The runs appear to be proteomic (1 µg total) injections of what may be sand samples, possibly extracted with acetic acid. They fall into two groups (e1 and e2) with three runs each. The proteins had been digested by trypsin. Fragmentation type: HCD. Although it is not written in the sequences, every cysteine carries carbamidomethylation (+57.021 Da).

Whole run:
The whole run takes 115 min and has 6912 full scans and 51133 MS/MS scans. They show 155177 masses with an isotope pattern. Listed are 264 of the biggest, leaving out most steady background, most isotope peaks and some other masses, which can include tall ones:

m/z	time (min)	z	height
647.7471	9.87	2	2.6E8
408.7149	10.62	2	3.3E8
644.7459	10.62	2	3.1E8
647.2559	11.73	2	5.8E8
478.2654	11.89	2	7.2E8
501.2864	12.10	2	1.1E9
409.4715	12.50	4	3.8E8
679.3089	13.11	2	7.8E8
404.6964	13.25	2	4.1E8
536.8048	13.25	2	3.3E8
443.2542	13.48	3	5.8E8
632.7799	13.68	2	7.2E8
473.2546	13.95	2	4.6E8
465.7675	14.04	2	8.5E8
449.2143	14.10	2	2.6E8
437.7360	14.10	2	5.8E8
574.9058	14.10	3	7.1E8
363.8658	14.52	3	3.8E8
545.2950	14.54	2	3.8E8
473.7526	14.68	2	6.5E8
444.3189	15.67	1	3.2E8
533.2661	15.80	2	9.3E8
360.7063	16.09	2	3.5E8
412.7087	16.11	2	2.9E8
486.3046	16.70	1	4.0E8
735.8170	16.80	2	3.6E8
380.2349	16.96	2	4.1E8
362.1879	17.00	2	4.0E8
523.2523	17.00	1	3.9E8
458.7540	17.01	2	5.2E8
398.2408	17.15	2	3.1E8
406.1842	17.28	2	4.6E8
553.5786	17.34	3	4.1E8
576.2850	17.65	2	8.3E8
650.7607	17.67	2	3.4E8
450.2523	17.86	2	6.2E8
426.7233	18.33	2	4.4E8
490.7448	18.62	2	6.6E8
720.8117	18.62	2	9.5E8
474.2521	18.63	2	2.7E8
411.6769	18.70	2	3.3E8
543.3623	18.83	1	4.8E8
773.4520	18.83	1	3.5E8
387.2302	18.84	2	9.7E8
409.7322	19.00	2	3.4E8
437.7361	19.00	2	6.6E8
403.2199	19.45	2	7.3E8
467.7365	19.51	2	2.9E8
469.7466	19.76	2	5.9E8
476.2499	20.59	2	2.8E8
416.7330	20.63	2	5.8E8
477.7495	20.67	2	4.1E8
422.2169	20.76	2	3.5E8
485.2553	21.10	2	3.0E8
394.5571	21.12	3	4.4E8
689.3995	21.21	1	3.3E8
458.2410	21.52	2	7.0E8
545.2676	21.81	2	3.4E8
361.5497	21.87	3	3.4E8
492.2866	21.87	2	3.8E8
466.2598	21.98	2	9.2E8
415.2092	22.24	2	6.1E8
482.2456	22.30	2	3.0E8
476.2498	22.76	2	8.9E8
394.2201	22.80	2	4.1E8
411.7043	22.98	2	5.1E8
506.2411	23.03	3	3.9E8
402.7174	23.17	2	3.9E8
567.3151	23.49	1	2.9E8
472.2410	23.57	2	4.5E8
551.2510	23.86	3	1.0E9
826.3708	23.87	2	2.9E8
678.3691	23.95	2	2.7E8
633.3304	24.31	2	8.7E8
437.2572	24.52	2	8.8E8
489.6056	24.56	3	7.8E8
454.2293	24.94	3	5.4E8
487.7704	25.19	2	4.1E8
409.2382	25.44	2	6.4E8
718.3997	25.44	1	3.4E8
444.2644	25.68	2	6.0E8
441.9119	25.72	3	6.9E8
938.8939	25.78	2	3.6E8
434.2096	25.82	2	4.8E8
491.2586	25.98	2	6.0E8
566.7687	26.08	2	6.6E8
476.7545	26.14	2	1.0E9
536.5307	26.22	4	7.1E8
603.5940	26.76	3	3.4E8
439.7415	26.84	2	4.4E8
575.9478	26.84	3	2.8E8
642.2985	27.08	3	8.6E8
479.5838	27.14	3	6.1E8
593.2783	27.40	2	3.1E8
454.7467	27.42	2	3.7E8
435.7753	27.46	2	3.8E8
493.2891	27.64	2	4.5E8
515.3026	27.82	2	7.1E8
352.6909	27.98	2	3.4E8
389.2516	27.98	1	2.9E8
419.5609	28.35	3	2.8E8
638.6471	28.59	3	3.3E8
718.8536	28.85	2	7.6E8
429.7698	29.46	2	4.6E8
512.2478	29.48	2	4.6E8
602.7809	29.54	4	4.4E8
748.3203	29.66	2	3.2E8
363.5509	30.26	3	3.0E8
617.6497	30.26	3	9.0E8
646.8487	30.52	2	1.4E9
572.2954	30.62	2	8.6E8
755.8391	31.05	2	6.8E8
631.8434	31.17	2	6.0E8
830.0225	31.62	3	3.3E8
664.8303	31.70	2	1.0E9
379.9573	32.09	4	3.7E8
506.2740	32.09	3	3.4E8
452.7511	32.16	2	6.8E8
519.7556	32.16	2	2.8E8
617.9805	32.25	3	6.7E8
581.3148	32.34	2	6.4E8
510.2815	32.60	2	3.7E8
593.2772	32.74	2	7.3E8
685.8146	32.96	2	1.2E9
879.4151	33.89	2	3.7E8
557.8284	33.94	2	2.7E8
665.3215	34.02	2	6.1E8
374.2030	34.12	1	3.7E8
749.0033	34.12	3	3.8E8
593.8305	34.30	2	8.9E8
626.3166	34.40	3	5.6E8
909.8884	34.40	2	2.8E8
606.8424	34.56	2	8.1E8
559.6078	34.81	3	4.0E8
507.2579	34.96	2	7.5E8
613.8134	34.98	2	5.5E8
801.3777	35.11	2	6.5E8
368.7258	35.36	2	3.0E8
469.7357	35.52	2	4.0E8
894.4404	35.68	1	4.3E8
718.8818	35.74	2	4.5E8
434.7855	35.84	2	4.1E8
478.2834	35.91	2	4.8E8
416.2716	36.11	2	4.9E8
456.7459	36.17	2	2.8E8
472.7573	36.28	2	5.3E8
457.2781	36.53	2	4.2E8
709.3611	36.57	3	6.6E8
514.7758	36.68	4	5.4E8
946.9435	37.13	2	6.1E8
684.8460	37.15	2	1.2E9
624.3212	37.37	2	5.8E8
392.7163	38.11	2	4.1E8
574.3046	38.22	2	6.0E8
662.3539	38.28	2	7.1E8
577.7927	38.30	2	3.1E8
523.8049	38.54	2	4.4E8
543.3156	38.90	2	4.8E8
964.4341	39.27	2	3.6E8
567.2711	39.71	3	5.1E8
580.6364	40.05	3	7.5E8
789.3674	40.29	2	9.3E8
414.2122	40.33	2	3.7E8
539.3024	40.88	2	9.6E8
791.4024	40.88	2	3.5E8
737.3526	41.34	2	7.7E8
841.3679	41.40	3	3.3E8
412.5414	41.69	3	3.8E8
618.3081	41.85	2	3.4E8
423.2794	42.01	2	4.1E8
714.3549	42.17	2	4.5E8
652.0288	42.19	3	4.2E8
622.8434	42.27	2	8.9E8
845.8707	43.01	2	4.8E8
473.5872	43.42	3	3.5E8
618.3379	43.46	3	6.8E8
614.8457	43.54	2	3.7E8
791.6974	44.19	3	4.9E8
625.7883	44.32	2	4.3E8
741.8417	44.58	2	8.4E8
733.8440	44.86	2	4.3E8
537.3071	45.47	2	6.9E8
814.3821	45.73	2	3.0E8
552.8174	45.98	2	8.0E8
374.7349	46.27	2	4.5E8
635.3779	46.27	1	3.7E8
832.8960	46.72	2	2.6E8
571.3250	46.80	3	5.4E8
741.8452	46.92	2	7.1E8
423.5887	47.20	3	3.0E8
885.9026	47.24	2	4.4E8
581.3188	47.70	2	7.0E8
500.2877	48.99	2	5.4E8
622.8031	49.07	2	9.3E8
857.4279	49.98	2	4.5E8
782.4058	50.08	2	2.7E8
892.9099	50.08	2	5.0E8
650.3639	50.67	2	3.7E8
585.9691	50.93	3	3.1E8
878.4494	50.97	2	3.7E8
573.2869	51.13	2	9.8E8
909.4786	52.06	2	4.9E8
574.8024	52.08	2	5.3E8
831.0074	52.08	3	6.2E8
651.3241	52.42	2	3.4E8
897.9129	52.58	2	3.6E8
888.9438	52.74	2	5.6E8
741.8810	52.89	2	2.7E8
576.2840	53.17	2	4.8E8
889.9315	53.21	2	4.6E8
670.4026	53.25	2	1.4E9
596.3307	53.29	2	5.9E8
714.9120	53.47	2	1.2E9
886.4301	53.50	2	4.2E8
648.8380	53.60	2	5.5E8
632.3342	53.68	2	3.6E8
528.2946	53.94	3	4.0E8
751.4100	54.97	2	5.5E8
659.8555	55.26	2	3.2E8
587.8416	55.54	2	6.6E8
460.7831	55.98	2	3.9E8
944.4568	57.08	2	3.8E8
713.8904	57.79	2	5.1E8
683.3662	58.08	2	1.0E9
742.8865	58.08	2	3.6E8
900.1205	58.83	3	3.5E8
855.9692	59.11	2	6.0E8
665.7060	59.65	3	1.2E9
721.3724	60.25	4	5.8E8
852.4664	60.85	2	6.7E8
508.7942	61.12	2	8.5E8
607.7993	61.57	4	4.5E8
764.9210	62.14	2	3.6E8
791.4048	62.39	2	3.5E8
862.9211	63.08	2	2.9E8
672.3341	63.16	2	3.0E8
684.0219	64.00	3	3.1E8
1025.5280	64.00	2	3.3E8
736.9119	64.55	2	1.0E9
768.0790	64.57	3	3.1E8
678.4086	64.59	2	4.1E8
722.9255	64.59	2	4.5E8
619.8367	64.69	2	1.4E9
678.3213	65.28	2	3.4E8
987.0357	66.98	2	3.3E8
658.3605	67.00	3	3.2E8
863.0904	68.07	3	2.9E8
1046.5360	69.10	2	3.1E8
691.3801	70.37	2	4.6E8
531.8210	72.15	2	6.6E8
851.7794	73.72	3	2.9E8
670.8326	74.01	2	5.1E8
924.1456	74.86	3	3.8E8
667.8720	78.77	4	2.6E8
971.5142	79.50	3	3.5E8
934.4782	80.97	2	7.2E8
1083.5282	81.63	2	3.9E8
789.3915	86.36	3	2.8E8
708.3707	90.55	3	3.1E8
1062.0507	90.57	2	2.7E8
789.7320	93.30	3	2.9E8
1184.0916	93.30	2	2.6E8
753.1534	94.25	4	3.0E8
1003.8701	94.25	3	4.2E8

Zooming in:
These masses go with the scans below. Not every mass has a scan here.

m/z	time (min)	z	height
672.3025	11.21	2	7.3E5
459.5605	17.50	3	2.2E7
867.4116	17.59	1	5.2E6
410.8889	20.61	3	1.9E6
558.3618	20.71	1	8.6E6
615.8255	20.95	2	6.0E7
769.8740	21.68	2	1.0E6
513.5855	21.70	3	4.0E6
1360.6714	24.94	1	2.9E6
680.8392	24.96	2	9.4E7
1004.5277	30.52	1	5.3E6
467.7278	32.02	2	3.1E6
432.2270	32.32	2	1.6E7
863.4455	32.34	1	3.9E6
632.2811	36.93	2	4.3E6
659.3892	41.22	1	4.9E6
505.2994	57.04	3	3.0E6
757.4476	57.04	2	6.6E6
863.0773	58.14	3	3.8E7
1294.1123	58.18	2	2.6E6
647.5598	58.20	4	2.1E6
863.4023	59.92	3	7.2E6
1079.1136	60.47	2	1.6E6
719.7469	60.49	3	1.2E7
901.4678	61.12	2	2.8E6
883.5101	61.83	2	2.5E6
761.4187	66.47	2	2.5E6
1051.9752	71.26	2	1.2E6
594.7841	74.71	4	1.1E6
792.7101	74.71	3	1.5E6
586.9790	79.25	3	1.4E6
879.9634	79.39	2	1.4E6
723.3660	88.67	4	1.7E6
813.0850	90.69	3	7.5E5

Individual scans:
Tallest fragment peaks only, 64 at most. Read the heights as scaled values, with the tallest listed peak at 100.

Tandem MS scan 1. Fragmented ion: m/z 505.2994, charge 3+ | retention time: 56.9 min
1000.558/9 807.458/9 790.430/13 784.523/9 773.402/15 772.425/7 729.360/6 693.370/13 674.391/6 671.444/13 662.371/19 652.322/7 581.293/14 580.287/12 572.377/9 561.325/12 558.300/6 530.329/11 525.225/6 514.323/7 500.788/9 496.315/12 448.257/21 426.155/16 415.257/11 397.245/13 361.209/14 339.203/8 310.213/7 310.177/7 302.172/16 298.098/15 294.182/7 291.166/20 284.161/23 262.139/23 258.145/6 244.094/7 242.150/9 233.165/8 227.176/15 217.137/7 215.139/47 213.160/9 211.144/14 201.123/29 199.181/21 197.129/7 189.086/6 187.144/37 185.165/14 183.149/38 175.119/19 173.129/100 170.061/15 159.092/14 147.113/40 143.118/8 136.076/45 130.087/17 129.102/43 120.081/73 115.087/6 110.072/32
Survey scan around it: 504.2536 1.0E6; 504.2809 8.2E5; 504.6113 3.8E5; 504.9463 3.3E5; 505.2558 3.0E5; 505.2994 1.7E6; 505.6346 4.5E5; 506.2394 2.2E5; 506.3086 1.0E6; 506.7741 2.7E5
Proposed sequence: SLTLVPIQTSIVDK
How sure: firm, 99%
Fragment annotation: 173.129 a2 | 129.102 y1-H2O | 147.113 y1 | 201.123 b2 | 284.161 b3-H2O | 262.139 y2 | 662.371 y6 | 130.087 y1-NH3 | 302.172 b3 | 773.402 y7-NH3 | 361.209 y3 | 790.430 y7 | 397.245 b4-H2O | 496.315 b5-H2O | 561.325 y5 | 415.257 b4 | 500.788 y9++ | 339.203 PIQ internal | 772.425 y7-H2O | 514.323 b5 | 310.213 LVP internal

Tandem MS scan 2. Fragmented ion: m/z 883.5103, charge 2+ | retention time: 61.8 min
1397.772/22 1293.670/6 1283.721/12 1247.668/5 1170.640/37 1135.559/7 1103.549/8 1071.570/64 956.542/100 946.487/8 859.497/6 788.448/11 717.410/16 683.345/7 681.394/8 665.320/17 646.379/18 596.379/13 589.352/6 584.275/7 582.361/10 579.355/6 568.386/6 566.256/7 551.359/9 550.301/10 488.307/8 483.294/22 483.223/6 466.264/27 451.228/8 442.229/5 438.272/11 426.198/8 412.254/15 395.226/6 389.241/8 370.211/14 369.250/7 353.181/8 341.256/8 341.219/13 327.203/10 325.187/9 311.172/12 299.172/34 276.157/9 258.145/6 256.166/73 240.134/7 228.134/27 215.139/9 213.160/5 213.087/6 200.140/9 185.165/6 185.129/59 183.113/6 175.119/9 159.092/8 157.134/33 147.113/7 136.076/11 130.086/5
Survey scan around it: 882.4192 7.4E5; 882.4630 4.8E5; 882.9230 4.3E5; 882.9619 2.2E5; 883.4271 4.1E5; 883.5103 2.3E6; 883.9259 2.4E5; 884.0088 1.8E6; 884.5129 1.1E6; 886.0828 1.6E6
Proposed sequence: none found

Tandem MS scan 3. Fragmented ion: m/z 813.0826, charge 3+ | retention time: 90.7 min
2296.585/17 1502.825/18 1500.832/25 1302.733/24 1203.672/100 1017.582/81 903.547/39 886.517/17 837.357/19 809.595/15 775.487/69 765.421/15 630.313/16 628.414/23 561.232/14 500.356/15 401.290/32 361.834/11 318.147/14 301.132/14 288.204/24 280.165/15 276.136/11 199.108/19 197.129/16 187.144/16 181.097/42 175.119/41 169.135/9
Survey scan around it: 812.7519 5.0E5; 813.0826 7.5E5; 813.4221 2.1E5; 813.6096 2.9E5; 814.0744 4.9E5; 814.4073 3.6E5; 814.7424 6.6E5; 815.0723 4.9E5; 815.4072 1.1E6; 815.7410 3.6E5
Proposed sequence: FCTGELEVPTVWNQFQVLLR with an M+1 precursor
How sure: good, 90%
Fragment annotation: 1203.672 y9 | 1017.582 y8 | 775.487 y6 | 181.097 PT-H2O internal | 175.119 y1 | 903.547 y7 | 401.290 y3 | 1500.832 y12 | 288.204 y2 | 1302.733 y10 | 628.414 y5 | 199.108 PT internal | 837.357 b7 | 886.517 y7-NH3 | 197.129 VP internal | 500.356 y4 | 301.132 WN internal | 276.136 QF internal | 169.135 VP-CO internal

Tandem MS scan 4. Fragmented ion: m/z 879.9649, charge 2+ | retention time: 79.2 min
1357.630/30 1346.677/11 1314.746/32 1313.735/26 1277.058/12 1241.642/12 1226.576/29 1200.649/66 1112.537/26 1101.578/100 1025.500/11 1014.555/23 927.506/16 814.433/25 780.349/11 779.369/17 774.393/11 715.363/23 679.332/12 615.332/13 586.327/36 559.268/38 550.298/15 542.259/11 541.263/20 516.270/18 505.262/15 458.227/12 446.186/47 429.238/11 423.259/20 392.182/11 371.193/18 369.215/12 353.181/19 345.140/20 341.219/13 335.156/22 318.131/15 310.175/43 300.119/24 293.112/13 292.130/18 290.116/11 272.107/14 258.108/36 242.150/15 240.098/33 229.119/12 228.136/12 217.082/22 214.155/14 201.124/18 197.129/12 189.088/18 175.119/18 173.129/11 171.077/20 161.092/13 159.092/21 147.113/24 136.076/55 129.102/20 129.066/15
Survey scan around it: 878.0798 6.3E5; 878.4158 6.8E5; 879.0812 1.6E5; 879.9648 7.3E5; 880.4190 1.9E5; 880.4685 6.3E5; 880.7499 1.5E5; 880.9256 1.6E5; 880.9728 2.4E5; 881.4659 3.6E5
Proposed sequence: TSEQLVSSLVEYIYK
How sure: firm, 99%
Fragment annotation: 1101.578 y9 | 1200.649 y10 | 136.076 imm Y | 446.186 b4 | 310.175 y2 | 559.268 b5 | 586.327 y4 | 258.108 EQ internal | 240.098 EQ-H2O internal | 1314.746 y11 13C | 1313.735 y11 | 814.433 y6 | 300.119 b3-H2O | 147.113 y1 | 1014.555 y8 | 715.363 y5 | 217.082 SE internal | 345.140 SEQ internal | 171.077 b2-H2O | 423.259 y3 | 541.263 b5-H2O | 129.102 y1-H2O | 353.181 EQL-H2O internal | 371.193 EQL internal | 189.088 b2 | 201.124 SL internal | 927.506 y7 | 318.131 b3 | 242.150 QL internal | 505.262 LVEY internal | 214.155 QL-CO internal | 161.092 a2 | 293.112 EY internal | 341.219 QLV internal | 458.227 SEQL internal | 229.119 VE internal | 173.129 SL-CO internal | 392.182 VEY internal
Apparently also in the isolation window: AMSIMNSFVNDVFER (2+), giving 175.119 y1 | 290.116 b3 | 550.298 y4 | 779.369 y6 | 1025.500 y8 | 1112.537 y9 | 1226.576 y10

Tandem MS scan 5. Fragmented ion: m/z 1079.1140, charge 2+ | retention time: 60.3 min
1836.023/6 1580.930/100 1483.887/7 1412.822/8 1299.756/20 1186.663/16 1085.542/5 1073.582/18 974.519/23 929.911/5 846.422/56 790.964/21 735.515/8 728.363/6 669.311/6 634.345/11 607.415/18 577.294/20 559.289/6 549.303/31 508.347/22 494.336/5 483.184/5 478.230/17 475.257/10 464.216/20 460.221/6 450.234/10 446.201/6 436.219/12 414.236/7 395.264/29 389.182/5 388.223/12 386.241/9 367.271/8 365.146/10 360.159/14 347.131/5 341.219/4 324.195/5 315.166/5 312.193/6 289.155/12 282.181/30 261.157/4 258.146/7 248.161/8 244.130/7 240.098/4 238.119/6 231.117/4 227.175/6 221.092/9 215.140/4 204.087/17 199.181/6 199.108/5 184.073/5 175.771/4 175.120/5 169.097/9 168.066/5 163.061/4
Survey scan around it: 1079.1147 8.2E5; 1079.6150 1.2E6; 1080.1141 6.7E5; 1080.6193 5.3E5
Proposed sequence: YGVSGIPALIIVKPDGTEVTK
How sure: firm, 99%
Fragment annotation: 1580.930 b16 | 846.422 y8 | 549.303 a6 | 282.181 IPA internal | 395.264 IPAL internal | 974.519 y9 | 790.964 b16++ | 577.294 b6 | 464.216 b5 | 1299.756 y12 | 607.415 PALIIV internal | 1073.582 y10 | 1186.663 y11 | 436.219 a5 | 634.345 y6 | 169.097 PA internal | 221.092 b2 | 248.161 y2 | 1412.822 y13 | 1483.887 y14 | 244.130 GVS internal | 258.146 SGI internal | 446.201 b5-H2O | 559.289 b6-H2O | 199.181 LI-CO internal | 227.175 LI internal | 389.182 b4-H2O

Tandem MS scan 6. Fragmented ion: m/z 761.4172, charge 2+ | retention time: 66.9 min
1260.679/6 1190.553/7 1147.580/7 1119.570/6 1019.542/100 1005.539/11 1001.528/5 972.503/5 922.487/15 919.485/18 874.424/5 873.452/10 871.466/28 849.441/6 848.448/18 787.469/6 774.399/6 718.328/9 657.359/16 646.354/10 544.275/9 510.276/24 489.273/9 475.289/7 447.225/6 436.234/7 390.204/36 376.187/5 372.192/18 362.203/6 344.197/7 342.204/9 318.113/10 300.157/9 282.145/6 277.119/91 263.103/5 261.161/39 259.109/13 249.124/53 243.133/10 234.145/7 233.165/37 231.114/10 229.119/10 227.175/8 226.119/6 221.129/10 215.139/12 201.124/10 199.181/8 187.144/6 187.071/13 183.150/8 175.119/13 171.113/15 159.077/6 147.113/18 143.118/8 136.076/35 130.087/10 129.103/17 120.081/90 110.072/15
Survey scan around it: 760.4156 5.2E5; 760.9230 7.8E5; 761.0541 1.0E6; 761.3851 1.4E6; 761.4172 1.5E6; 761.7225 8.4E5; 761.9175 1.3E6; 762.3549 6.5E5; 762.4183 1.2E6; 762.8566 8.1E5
Proposed sequence: EFLLPPTTFISEK
How sure: good, 90%
Fragment annotation: 1019.542 y9 | 277.119 b2 | 120.081 imm F | 249.124 a2 | 261.161 FL internal | 233.165 FL-CO internal | 390.204 b3 | 510.276 y9++ | 147.113 y1 | 372.192 b3-H2O | 129.103 y1-H2O | 657.359 PPTTFI internal | 922.487 y8 | 259.109 b2-H2O | 130.087 y1-NH3 | 201.124 IS internal | 300.157 PTT internal | 544.275 PPTTF internal | 199.181 LL-CO internal | 227.175 LL internal | 447.225 PTTF internal | 282.145 PTT-H2O internal | 1001.528 y9-H2O

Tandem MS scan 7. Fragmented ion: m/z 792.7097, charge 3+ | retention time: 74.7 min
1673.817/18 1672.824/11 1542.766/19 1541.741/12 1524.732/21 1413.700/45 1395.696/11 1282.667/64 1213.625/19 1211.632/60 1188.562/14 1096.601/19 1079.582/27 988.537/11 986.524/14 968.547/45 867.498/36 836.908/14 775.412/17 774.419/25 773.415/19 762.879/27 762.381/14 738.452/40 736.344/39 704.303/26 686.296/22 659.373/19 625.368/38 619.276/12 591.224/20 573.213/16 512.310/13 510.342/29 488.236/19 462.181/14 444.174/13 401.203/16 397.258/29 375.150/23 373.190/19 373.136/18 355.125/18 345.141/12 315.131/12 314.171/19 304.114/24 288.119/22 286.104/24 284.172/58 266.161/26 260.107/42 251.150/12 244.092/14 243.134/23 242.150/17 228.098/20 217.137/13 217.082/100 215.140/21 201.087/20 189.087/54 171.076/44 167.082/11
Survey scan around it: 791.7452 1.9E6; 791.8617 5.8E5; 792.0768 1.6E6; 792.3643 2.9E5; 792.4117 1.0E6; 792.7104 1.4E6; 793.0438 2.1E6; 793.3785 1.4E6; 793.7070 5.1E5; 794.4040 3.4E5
Proposed sequence: TDSSAELMQMADQTEIDLLHK
How sure: firm, 99%
Fragment annotation: 217.082 b2 | 1282.667 y11 | 1211.632 y10 | 284.172 y2 | 189.087 a2 | 968.547 y8 | 1413.700 y12 | 260.107 MQ internal | 738.452 y6 | 625.368 y5 | 867.498 y7 | 397.258 y3 | 510.342 y4 | 1079.582 y9-NH3 | 762.879 y13-NH3++ | 704.303 b7 | 266.161 y2-H2O | 304.114 b3 | 286.104 b3-H2O | 243.134 EL internal | 375.150 SSAE internal | 686.296 b7-H2O | 288.119 SAE internal | 1524.732 y13-NH3 | 215.140 EL-CO internal | 201.087 AE internal | 591.224 b6 | 373.190 LMQ internal | 314.171 AEL internal | 1096.601 y9 | 373.136 b4-H2O | 1673.817 y14 13C | 401.203 SAEL internal | 573.213 b6-H2O | 836.908 y14++ | 762.381 y13-H2O++ | 462.181 b5 | 1188.562 precursor++ | 244.092 DQ internal | 444.174 b5-H2O | 251.150 LH internal | 315.131 ADQ internal | 345.141 DQT internal | 1672.824 y14 | 1395.696 y12-H2O

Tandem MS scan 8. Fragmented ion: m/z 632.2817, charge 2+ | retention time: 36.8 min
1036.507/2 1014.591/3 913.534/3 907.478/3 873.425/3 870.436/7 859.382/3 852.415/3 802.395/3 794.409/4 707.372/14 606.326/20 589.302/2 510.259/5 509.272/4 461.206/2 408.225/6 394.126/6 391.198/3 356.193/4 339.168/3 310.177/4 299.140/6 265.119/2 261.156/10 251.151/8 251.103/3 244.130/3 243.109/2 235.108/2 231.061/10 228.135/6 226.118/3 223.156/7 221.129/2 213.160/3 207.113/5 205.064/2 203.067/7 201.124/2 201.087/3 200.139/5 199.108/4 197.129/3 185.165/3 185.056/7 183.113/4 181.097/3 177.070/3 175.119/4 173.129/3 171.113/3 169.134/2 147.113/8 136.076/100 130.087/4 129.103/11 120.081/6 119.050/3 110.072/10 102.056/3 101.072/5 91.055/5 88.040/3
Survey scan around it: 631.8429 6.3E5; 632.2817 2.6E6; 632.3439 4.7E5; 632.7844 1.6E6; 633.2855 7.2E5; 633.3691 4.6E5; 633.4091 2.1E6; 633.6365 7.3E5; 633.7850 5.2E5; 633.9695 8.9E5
Proposed sequence: DDYYTPTFNK
How sure: firm, 99%
Fragment annotation: 136.076 imm Y | 606.326 y5 | 707.372 y6 | 129.103 y1-H2O | 231.061 b2 | 261.156 y2 | 147.113 y1 | 870.436 y7 | 203.067 a2 | 120.081 imm F | 408.225 y3 | 394.126 b3 | 130.087 y1-NH3 | 199.108 TP internal | 509.272 y4 | 181.097 TP-H2O internal | 88.040 a1 | 171.113 TP-CO internal | 391.198 y3-NH3 | 244.130 y2-NH3 | 589.302 y5-NH3 | 265.119 YT internal

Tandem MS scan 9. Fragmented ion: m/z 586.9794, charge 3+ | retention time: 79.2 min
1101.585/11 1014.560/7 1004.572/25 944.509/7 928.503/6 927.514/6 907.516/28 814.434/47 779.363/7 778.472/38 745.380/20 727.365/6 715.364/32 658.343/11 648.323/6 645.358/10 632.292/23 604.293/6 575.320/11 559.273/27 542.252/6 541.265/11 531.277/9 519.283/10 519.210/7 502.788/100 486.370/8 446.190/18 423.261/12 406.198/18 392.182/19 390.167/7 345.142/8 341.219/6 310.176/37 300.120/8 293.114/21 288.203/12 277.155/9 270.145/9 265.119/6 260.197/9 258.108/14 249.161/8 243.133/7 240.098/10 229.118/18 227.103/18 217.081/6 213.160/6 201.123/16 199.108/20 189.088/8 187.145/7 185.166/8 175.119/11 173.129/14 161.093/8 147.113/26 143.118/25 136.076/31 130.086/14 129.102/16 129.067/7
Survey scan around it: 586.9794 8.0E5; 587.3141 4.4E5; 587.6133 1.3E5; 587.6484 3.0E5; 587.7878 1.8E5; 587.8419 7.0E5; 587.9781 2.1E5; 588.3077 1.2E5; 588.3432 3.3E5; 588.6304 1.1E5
Same neutral mass as scan 4, at another charge and at about the same time. The peaks in common include that scan's y1, y2, y3, y5, y6, y7, y8 and y9.
Proposed sequence: TSEQLVSSLVEYIYK
How sure: firm, 99%
Fragment annotation: 814.434 y6 | 310.176 y2 | 715.364 y5 | 136.076 imm Y | 559.273 b5 | 147.113 y1 | 745.380 b7 | 392.182 VEY internal | 406.198 EYI internal | 446.190 b4 | 129.102 y1-H2O | 130.086 y1-NH3 | 423.261 y3 | 1101.585 y9 | 658.343 b6 | 541.265 b5-H2O | 531.277 a5 | 189.088 b2 | 300.120 b3-H2O | 345.142 SEQ internal | 161.093 a2 | 1014.560 y8 | 727.365 b7-H2O | 341.219 QLV internal | 542.252 b5-NH3 | 927.514 y7

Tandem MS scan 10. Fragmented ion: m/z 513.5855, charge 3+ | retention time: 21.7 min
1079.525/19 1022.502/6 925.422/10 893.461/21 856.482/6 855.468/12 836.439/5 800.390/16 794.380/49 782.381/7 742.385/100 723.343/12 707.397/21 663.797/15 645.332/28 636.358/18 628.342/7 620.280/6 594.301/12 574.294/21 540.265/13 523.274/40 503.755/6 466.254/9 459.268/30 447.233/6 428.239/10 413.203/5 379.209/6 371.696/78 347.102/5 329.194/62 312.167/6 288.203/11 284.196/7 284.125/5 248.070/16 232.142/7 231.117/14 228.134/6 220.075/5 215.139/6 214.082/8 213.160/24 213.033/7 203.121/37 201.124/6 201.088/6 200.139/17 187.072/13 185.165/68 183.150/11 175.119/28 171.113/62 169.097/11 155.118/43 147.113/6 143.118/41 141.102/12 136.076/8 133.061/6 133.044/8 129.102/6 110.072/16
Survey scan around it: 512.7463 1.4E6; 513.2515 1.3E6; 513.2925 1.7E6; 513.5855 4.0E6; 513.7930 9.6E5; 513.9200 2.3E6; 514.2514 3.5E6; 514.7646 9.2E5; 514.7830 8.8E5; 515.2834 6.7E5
Proposed sequence: VLSCGEGEALGHPGR
How sure: firm, 99%
Fragment annotation: 185.165 a2 | 329.194 y3 | 523.274 y5 | 175.119 y1 | 213.160 b2 | 893.461 y9 | 707.397 y7 | 1079.525 y11 | 636.358 y6 | 110.072 imm H | 663.797 y13++ | 540.265 y11++ | 466.254 y4 | 133.044 imm C(cam) | 232.142 y2 | 1022.502 y10 | 620.280 y12++ | 312.167 y3-NH3 | 379.209 ALGH internal | 447.233 y9++ | 347.102 CGE internal | 836.439 y8
Apparently also in the isolation window: AVLPADGVQR (2+), giving 171.113 b2 | 284.196 b3 | 459.268 y4 | 574.294 y5 | 645.332 y6 | 742.385 y7 | 855.468 y8

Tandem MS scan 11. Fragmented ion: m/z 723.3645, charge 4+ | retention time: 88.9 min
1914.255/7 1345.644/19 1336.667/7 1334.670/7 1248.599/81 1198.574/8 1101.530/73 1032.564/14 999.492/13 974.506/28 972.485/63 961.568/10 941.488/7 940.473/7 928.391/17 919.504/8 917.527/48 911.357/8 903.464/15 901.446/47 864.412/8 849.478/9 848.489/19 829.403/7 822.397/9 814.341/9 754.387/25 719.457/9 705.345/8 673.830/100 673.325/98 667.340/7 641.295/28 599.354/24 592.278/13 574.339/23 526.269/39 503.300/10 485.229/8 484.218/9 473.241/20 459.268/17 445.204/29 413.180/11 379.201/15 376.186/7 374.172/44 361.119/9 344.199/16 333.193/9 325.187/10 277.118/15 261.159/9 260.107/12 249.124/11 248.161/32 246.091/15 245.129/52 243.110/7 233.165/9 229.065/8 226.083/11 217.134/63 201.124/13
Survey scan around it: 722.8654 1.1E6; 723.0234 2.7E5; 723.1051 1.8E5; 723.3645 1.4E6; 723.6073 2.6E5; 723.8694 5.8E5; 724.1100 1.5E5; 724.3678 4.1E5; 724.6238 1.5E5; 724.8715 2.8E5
Proposed sequence: NMDPLNENVVGLMQNSTDPFVAGIWK with an M+1 precursor
How sure: good, 85%
Also possible: other, speculative, 15%
Fragment annotation: 917.527 y8 | 574.339 y5 | 928.391 b8 | 459.268 y8++ | 246.091 b2 | 1032.564 y9 | 503.300 y4 | 361.119 b3 | 814.341 b7 | 333.193 y2 | 229.065 b2-NH3 | 911.357 b8-NH3 | 1334.670 y12

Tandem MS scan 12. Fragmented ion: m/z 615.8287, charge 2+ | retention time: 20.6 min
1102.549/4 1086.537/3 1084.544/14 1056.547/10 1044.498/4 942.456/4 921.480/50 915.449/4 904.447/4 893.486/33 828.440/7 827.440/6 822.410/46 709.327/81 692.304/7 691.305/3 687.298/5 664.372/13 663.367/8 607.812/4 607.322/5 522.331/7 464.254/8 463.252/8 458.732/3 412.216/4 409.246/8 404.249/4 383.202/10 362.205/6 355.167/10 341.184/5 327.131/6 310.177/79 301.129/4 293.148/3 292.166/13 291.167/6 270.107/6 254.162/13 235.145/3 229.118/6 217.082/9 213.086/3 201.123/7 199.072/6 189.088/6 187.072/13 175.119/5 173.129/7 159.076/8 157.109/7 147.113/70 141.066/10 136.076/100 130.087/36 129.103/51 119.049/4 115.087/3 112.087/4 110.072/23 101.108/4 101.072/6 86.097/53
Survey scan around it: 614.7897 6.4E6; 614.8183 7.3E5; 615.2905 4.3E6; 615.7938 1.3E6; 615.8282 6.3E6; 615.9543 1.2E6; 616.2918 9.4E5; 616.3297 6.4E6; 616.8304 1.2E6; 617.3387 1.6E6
Proposed sequence: RPEPNDLVYK
How sure: firm, 99%
Fragment annotation: 136.076 imm Y | 709.327 b6 | 310.177 y2 | 147.113 y1 | 86.097 imm L/I | 129.103 y1-H2O | 921.480 b8 | 822.410 b7 | 130.087 y1-NH3 | 893.486 a8 | 1084.544 b9 | 292.166 y2-H2O | 254.162 b2 | 355.167 b6++ | 1056.547 y9-H2O | 383.202 b3 | 409.246 y3 | 201.123 DL-CO internal | 692.304 b6-NH3 | 522.331 y4 | 229.118 DL internal | 327.131 PND internal | 112.087 imm R-NH3 | 101.108 imm K | 904.447 b8-NH3 | 293.148 y2-NH3

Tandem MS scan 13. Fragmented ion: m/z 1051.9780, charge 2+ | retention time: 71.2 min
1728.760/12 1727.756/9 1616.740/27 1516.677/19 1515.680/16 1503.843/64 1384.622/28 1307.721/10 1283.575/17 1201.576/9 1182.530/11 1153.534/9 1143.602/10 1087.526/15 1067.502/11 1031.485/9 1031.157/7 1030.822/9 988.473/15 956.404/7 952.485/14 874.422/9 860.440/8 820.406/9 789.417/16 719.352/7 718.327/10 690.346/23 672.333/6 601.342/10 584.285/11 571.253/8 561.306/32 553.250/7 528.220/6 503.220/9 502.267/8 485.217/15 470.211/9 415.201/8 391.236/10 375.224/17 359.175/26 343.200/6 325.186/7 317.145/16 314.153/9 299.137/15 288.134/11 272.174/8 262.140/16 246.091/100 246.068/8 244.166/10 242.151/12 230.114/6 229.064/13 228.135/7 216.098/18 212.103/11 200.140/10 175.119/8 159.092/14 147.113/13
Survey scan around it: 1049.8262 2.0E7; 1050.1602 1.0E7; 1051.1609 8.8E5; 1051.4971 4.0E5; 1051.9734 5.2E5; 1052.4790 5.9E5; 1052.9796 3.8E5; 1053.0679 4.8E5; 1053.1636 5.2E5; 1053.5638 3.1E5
Proposed sequence: MNIQTMTTDDYVEWLDK
How sure: firm, 99%
Fragment annotation: 246.091 b2 | 561.306 y4 | 1384.622 y11 | 1616.740 y13 | 359.175 b3 | 690.346 y5 | 1516.677 y12 13C | 375.224 y3 | 1283.575 y10 | 1515.680 y12 | 789.417 y6 | 262.140 y2 | 952.485 y7 | 159.092 imm W | 229.064 b2-NH3 | 147.113 y1 | 1728.760 y14-NH3 13C | 242.151 IQ internal | 212.103 QT-H2O internal | 1182.530 y9 | 1067.502 y8 | 200.140 NI-CO internal | 470.211 b4-NH3 | 1727.756 y14-NH3 | 415.201 VEW internal | 571.253 b5-NH3 | 228.135 NI internal | 325.186 IQT-H2O internal | 343.200 IQT internal | 672.333 y5-H2O | 230.114 QT internal

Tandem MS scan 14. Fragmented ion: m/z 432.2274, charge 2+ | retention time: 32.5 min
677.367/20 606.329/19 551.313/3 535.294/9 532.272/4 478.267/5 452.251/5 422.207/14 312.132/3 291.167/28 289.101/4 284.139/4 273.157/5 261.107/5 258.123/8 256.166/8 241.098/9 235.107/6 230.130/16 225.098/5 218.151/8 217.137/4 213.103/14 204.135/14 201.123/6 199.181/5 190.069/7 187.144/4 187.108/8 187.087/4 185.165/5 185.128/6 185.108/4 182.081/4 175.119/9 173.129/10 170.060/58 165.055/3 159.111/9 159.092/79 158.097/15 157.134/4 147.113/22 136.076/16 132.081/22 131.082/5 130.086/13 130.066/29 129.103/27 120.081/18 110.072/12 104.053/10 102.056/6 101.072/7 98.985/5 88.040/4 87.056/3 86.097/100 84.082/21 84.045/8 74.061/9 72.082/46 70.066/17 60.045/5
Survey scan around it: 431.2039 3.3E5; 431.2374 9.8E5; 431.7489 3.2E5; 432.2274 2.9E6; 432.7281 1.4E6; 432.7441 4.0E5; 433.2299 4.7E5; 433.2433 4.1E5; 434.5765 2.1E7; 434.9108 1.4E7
Proposed sequence: WAALMSGK
How sure: firm, 99%
Fragment annotation: 86.097 imm L/I | 159.092 imm W | 291.167 y3 | 129.103 y1-H2O | 147.113 y1 | 84.082 imm K-NH3 | 677.367 y7 | 606.329 y6 | 230.130 a2 | 422.207 y4 | 204.135 y2 | 130.086 y1-NH3 | 104.053 imm M | 535.294 y5 | 187.108 y2-NH3 | 256.166 AAL internal | 258.123 b2 | 185.128 AL internal | 273.157 y3-H2O | 60.045 imm S | 157.134 AL-CO internal

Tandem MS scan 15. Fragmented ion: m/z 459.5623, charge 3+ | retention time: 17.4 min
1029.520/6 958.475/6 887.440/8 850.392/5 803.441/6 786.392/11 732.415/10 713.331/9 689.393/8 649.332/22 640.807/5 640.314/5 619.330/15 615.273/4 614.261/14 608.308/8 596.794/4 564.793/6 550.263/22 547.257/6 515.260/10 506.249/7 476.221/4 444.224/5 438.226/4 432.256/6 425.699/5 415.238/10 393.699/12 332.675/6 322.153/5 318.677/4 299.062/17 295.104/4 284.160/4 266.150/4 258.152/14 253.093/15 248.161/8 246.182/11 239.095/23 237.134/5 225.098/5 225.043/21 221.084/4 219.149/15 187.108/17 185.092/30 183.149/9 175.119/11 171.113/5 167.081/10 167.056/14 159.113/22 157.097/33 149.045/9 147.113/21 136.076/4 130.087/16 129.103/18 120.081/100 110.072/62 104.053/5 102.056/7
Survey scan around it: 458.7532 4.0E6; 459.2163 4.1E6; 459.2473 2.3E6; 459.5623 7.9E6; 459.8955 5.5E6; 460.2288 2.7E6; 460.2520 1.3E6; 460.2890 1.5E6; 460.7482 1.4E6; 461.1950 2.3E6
Proposed sequence: PSVAATHVYEM[Oxidation]R
How sure: firm, 99%
Fragment annotation: 110.072 imm H | 157.097 a2 | 185.092 b2 | 649.332 y5-CH4SO | 550.263 y4-CH4SO | 614.261 y4 | 393.699 y6-CH4SO++ | 175.119 y1 | 786.392 y6-CH4SO | 515.260 y9-CH4SO++ | 167.081 b2-H2O | 713.331 y5 | 608.308 y11-CH4SO++ | 887.440 y7-CH4SO | 102.056 imm E | 958.475 y8-CH4SO | 332.675 b7++ | 547.257 y9++ | 564.793 y10-CH4SO++ | 1029.520 y9-CH4SO | 640.314 y11++ | 425.699 y6++ | 322.153 y2 | 104.053 imm M | 850.392 y6 | 444.224 y7-CH4SO++ | 476.221 y7++ | 596.794 y10++ | 136.076 imm Y | 266.150 b3-H2O | 438.226 precursor-CH4SO+++ | 284.160 b3

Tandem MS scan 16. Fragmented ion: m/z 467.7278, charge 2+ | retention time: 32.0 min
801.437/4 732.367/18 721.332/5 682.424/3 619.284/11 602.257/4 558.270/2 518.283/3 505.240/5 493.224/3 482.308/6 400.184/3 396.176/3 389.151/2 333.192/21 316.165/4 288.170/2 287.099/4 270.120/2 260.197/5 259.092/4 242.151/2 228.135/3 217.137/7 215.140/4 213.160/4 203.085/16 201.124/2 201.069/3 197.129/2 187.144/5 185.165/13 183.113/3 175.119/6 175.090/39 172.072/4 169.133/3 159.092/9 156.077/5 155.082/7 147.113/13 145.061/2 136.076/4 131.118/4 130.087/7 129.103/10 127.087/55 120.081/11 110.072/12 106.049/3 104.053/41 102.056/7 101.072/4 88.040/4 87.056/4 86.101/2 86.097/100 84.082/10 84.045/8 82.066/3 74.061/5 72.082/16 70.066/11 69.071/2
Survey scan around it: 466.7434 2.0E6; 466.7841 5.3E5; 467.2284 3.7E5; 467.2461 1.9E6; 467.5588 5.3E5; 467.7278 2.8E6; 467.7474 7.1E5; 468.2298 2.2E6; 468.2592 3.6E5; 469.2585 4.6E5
Proposed sequence: AMLNGDWK
How sure: firm, 99%
Fragment annotation: 86.097 imm L/I | 104.053 imm M | 175.090 a2 | 333.192 y2 | 732.367 y6 | 203.085 b2 | 147.113 y1 | 619.284 y5 | 129.103 y1-H2O | 84.082 imm K-NH3 | 159.092 imm W | 130.087 y1-NH3 | 505.240 y4 | 287.099 NGD internal | 88.040 imm D | 87.056 imm N | 316.165 b3 | 602.257 b6 | 172.072 NG internal | 400.184 LNGD internal | 228.135 LN internal

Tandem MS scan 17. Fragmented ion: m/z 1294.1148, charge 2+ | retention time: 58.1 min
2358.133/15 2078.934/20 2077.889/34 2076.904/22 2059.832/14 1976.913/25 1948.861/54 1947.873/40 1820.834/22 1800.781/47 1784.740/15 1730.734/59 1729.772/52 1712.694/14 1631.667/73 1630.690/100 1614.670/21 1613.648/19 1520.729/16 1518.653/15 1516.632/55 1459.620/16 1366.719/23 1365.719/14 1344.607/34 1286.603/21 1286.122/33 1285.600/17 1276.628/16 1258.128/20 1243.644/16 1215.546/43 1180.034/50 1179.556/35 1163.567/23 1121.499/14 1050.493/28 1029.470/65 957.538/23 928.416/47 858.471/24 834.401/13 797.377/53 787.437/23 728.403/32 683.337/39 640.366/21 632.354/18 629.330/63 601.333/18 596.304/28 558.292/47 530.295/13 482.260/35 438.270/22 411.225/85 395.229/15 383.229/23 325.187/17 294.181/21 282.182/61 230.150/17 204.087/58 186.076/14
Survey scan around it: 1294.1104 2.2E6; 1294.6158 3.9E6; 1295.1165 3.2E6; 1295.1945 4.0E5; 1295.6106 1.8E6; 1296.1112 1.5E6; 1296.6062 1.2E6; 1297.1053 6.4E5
Proposed sequence: TKPALEFAVNGDEWTMNSNSTFK
How sure: firm, 99%
Fragment annotation: 1630.690 y14 | 411.225 PALE internal | 1029.470 y9 | 629.330 PALEFA internal | 282.182 PAL internal | 1516.632 y13 | 1948.861 y17 13C | 797.377 y7 | 1729.772 y15 | 1800.781 y16 | 558.292 PALEF internal | 928.416 y8 | 1215.546 y10 | 1947.873 y17 | 683.337 y6 | 1179.556 y21++ | 482.260 y4 | 1344.607 y11 | 596.304 y5 | 858.471 b8 | 787.437 b7 | 957.538 b9 | 2076.904 y18 | 294.181 y2 | 640.366 b6 | 1613.648 y14-NH3 | 230.150 b2 | 1285.600 precursor-NH3++ | 1459.620 y12 | 1243.644 b12 | 395.229 y3

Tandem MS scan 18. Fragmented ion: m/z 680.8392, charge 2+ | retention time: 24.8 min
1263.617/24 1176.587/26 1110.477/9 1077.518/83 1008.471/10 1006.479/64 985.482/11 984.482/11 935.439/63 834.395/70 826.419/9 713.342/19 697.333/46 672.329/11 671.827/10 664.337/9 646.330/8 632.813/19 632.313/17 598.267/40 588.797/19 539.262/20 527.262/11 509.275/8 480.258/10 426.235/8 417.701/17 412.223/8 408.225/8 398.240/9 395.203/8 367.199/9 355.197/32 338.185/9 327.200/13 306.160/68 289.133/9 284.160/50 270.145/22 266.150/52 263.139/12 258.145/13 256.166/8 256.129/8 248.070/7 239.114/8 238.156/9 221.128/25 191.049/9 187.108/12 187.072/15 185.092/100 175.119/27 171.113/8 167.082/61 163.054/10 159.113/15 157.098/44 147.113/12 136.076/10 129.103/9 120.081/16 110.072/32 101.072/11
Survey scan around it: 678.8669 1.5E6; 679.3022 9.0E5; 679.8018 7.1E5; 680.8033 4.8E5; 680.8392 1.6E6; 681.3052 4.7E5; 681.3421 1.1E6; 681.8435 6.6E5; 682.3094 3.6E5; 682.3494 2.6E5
Against scan 15, this peptide measures about 16.00 Da lighter. Recurring here: scan 15's b2, b3 and y1. Moved by the same mass, divided by the ion's charge: scan 15's y2 to 306.160, y4 to 598.267, y5 to 697.333, y6 to 834.395, y6++ to 417.701.
Proposed sequence: PSVAATHVYEMR
How sure: firm, 99%
Fragment annotation: 185.092 b2 | 1077.518 y9 | 834.395 y6 | 306.160 y2 | 1006.479 y8 | 935.439 y7 | 167.082 b2-H2O | 266.150 b3-H2O | 284.160 b3 | 697.333 y5 | 157.098 a2 | 598.267 y4 | 355.197 b4 | 110.072 imm H | 175.119 y1 | 1176.587 y10 | 1263.617 y11 | 539.262 y9++ | 588.797 y10++ | 632.813 y11++ 13C | 417.701 y6++ | 632.313 y11++ | 159.113 SV-CO internal | 258.145 SVA internal | 327.200 a4 | 187.108 SV internal | 263.139 VY internal | 672.329 precursor-NH3++ | 671.827 precursor-H2O++ | 136.076 imm Y | 289.133 y2-NH3 | 338.185 THV internal | 664.337 b7 | 398.240 a5 | 509.275 b6-H2O | 646.330 b7-H2O | 408.225 b5-H2O | 426.235 b5 | 256.166 a3 | 171.113 VA internal | 239.114 TH internal

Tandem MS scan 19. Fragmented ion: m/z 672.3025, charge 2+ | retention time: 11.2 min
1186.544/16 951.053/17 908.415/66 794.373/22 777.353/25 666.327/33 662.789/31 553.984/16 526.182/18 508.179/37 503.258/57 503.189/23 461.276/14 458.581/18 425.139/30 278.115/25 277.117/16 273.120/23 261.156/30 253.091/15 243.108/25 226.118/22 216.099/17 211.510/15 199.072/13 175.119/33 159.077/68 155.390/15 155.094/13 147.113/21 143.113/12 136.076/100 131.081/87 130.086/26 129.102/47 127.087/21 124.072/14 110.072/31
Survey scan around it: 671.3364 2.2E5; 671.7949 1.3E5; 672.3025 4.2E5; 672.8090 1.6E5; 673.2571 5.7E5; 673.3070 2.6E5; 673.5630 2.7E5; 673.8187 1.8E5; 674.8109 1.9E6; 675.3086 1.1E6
Proposed sequence: SAGGYNQYNQNK
How sure: firm, 99%
Fragment annotation: 136.076 imm Y | 131.081 a2 | 159.077 b2 | 908.415 y7 | 503.258 y4 | 129.102 y1-H2O | 666.327 y5 | 261.156 y2 | 130.086 y1-NH3 | 243.108 NQ internal | 278.115 YN internal | 777.353 y6-NH3 | 273.120 b4 | 794.373 y6 | 147.113 y1 | 216.099 b3

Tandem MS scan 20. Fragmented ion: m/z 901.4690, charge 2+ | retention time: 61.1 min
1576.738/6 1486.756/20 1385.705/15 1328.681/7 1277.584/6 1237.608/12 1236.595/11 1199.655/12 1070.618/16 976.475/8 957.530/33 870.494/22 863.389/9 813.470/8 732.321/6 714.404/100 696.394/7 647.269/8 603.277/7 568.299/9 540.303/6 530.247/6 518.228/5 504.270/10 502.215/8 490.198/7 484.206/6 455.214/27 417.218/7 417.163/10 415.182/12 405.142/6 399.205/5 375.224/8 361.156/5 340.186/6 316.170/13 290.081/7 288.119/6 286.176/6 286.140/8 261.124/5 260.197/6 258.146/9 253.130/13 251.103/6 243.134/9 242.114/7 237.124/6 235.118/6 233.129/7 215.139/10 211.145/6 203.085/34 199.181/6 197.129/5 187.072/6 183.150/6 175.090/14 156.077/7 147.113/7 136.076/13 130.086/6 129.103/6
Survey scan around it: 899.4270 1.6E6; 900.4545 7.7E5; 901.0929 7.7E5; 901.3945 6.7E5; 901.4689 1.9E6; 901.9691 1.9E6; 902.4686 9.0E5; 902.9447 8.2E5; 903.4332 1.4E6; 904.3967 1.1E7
Proposed sequence: MAITGEELSGVPLEDLK
How sure: firm, 99%
Fragment annotation: 714.404 y6 | 203.085 b2 | 957.530 y9 | 455.214 PLED internal | 870.494 y8 | 1486.756 y14 | 1070.618 y10 | 1385.705 y13 | 175.090 a2 | 316.170 b3 | 1199.655 y11 | 215.139 IT internal | 504.270 y4 | 417.163 TGEE internal | 243.134 EL internal | 568.299 PLEDL internal | 258.146 LSG internal | 813.470 y7 | 375.224 y3 | 603.277 b6 | 417.218 b4 | 147.113 y1 | 696.394 y6-H2O | 1328.681 y12 | 288.119 TGE internal | 129.103 y1-H2O | 286.176 AIT internal | 260.197 y2 | 211.145 PL internal | 732.321 b7 | 130.086 y1-NH3 | 187.072 GE internal | 183.150 PL-CO internal | 340.186 PLE internal | 399.205 b4-H2O | 197.129 VP internal
Apparently also in the isolation window: CELSSTTQTDINLPYITMDQSGPK (3+), giving 290.081 b2 | 490.198 b4 | 863.389 y8 | 976.475 y9 | 1236.595 y11

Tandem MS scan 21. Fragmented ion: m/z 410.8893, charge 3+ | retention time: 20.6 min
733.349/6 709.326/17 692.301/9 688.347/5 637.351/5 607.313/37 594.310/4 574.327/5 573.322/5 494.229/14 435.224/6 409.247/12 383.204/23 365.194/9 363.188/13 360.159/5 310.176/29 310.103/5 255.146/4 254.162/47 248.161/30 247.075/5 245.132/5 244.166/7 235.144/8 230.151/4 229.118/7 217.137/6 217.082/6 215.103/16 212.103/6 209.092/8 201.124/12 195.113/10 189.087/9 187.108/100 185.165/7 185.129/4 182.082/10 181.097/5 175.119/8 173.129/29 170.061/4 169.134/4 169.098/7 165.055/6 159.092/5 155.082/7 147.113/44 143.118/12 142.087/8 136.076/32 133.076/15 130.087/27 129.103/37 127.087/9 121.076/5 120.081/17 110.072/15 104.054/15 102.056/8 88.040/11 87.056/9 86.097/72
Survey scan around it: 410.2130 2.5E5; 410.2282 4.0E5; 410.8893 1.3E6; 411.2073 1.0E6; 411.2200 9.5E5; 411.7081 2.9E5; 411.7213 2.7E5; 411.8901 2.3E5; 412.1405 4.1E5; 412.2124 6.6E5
Same neutral mass as scan 12, at another charge and at about the same time. Recurring here: that scan's b2, b3, b6, y1, y2 and y3.
Proposed sequence: RPEPNDLVYK
How sure: firm, 99%
Fragment annotation: 86.097 imm L/I | 254.162 b2 | 147.113 y1 | 129.103 y1-H2O | 136.076 imm Y | 310.176 y2 | 130.087 y1-NH3 | 383.204 b3 | 709.326 b6 | 409.247 y3 | 88.040 imm D | 365.194 b3-H2O | 87.056 imm N | 692.301 b6-NH3 | 102.056 imm E | 637.351 y5

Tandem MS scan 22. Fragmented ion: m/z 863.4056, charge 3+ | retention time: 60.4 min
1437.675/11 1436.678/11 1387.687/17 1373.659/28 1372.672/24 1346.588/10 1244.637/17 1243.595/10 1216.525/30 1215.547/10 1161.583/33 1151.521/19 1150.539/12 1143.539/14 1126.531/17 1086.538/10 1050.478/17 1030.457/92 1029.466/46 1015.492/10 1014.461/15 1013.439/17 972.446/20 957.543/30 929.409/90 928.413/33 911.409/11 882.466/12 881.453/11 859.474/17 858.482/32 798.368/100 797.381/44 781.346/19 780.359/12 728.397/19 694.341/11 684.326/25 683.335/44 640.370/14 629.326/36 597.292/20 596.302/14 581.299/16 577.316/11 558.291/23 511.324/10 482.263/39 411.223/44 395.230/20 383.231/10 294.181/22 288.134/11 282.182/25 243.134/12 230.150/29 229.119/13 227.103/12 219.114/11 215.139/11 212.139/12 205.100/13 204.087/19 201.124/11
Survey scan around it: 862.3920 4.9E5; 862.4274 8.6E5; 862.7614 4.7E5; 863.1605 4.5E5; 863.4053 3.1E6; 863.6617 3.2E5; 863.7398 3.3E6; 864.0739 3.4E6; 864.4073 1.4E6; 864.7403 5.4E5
Compared with scan 17, this peptide measures about 0.98 Da heavier. Recurring here: that scan's y3, y4, y5, y6, y7, y8, y9 and y10.
Proposed sequence: TKPALEFAVN[Deamidated]GDEWTMNSNSTFK
How sure: good, 90%
Fragment annotation: 1029.466 y9 | 683.335 y6 | 411.223 PALE internal | 797.381 y7 | 482.263 y4 | 629.326 PALEFA internal | 928.413 y8 | 858.482 b8 | 957.543 b9 | 230.150 b2 | 1373.659 b13 | 282.182 PAL internal | 558.291 PALEF internal | 294.181 y2 | 395.230 y3 | 640.370 b6 | 596.302 y5 | 212.139 b2-H2O | 1215.547 y10 | 511.324 b5

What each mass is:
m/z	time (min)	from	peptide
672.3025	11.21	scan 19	SAGGYNQYNQNK
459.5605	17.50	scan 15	PSVAATHVYEM[Oxidation]R
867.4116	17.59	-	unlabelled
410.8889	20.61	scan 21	RPEPNDLVYK
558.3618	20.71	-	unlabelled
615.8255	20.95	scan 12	RPEPNDLVYK
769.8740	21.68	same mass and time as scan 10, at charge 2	VLSCGEGEALGHPGR
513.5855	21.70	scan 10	VLSCGEGEALGHPGR
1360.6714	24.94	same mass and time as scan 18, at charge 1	PSVAATHVYEMR
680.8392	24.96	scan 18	PSVAATHVYEMR
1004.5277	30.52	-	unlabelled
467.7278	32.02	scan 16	AMLNGDWK
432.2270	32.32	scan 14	WAALMSGK
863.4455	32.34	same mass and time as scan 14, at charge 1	WAALMSGK
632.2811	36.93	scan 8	DDYYTPTFNK
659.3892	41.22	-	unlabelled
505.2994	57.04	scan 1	SLTLVPIQTSIVDK
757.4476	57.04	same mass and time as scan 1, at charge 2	SLTLVPIQTSIVDK
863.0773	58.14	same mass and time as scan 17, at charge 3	TKPALEFAVNGDEWTMNSNSTFK
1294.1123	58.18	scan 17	TKPALEFAVNGDEWTMNSNSTFK
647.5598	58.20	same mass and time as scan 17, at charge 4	TKPALEFAVNGDEWTMNSNSTFK
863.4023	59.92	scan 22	TKPALEFAVN[Deamidated]GDEWTMNSNSTFK
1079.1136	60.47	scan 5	YGVSGIPALIIVKPDGTEVTK
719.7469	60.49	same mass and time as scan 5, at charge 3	YGVSGIPALIIVKPDGTEVTK
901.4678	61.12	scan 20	MAITGEELSGVPLEDLK
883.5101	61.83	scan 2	unlabelled
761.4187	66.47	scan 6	EFLLPPTTFISEK
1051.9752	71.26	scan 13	MNIQTMTTDDYVEWLDK
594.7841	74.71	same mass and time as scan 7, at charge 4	TDSSAELMQMADQTEIDLLHK
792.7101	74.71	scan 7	TDSSAELMQMADQTEIDLLHK
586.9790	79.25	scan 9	TSEQLVSSLVEYIYK
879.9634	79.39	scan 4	TSEQLVSSLVEYIYK
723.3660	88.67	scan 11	NMDPLNENVVGLMQNSTDPFVAGIWK with an M+1 precursor
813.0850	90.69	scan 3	FCTGELEVPTVWNQFQVLLR with an M+1 precursor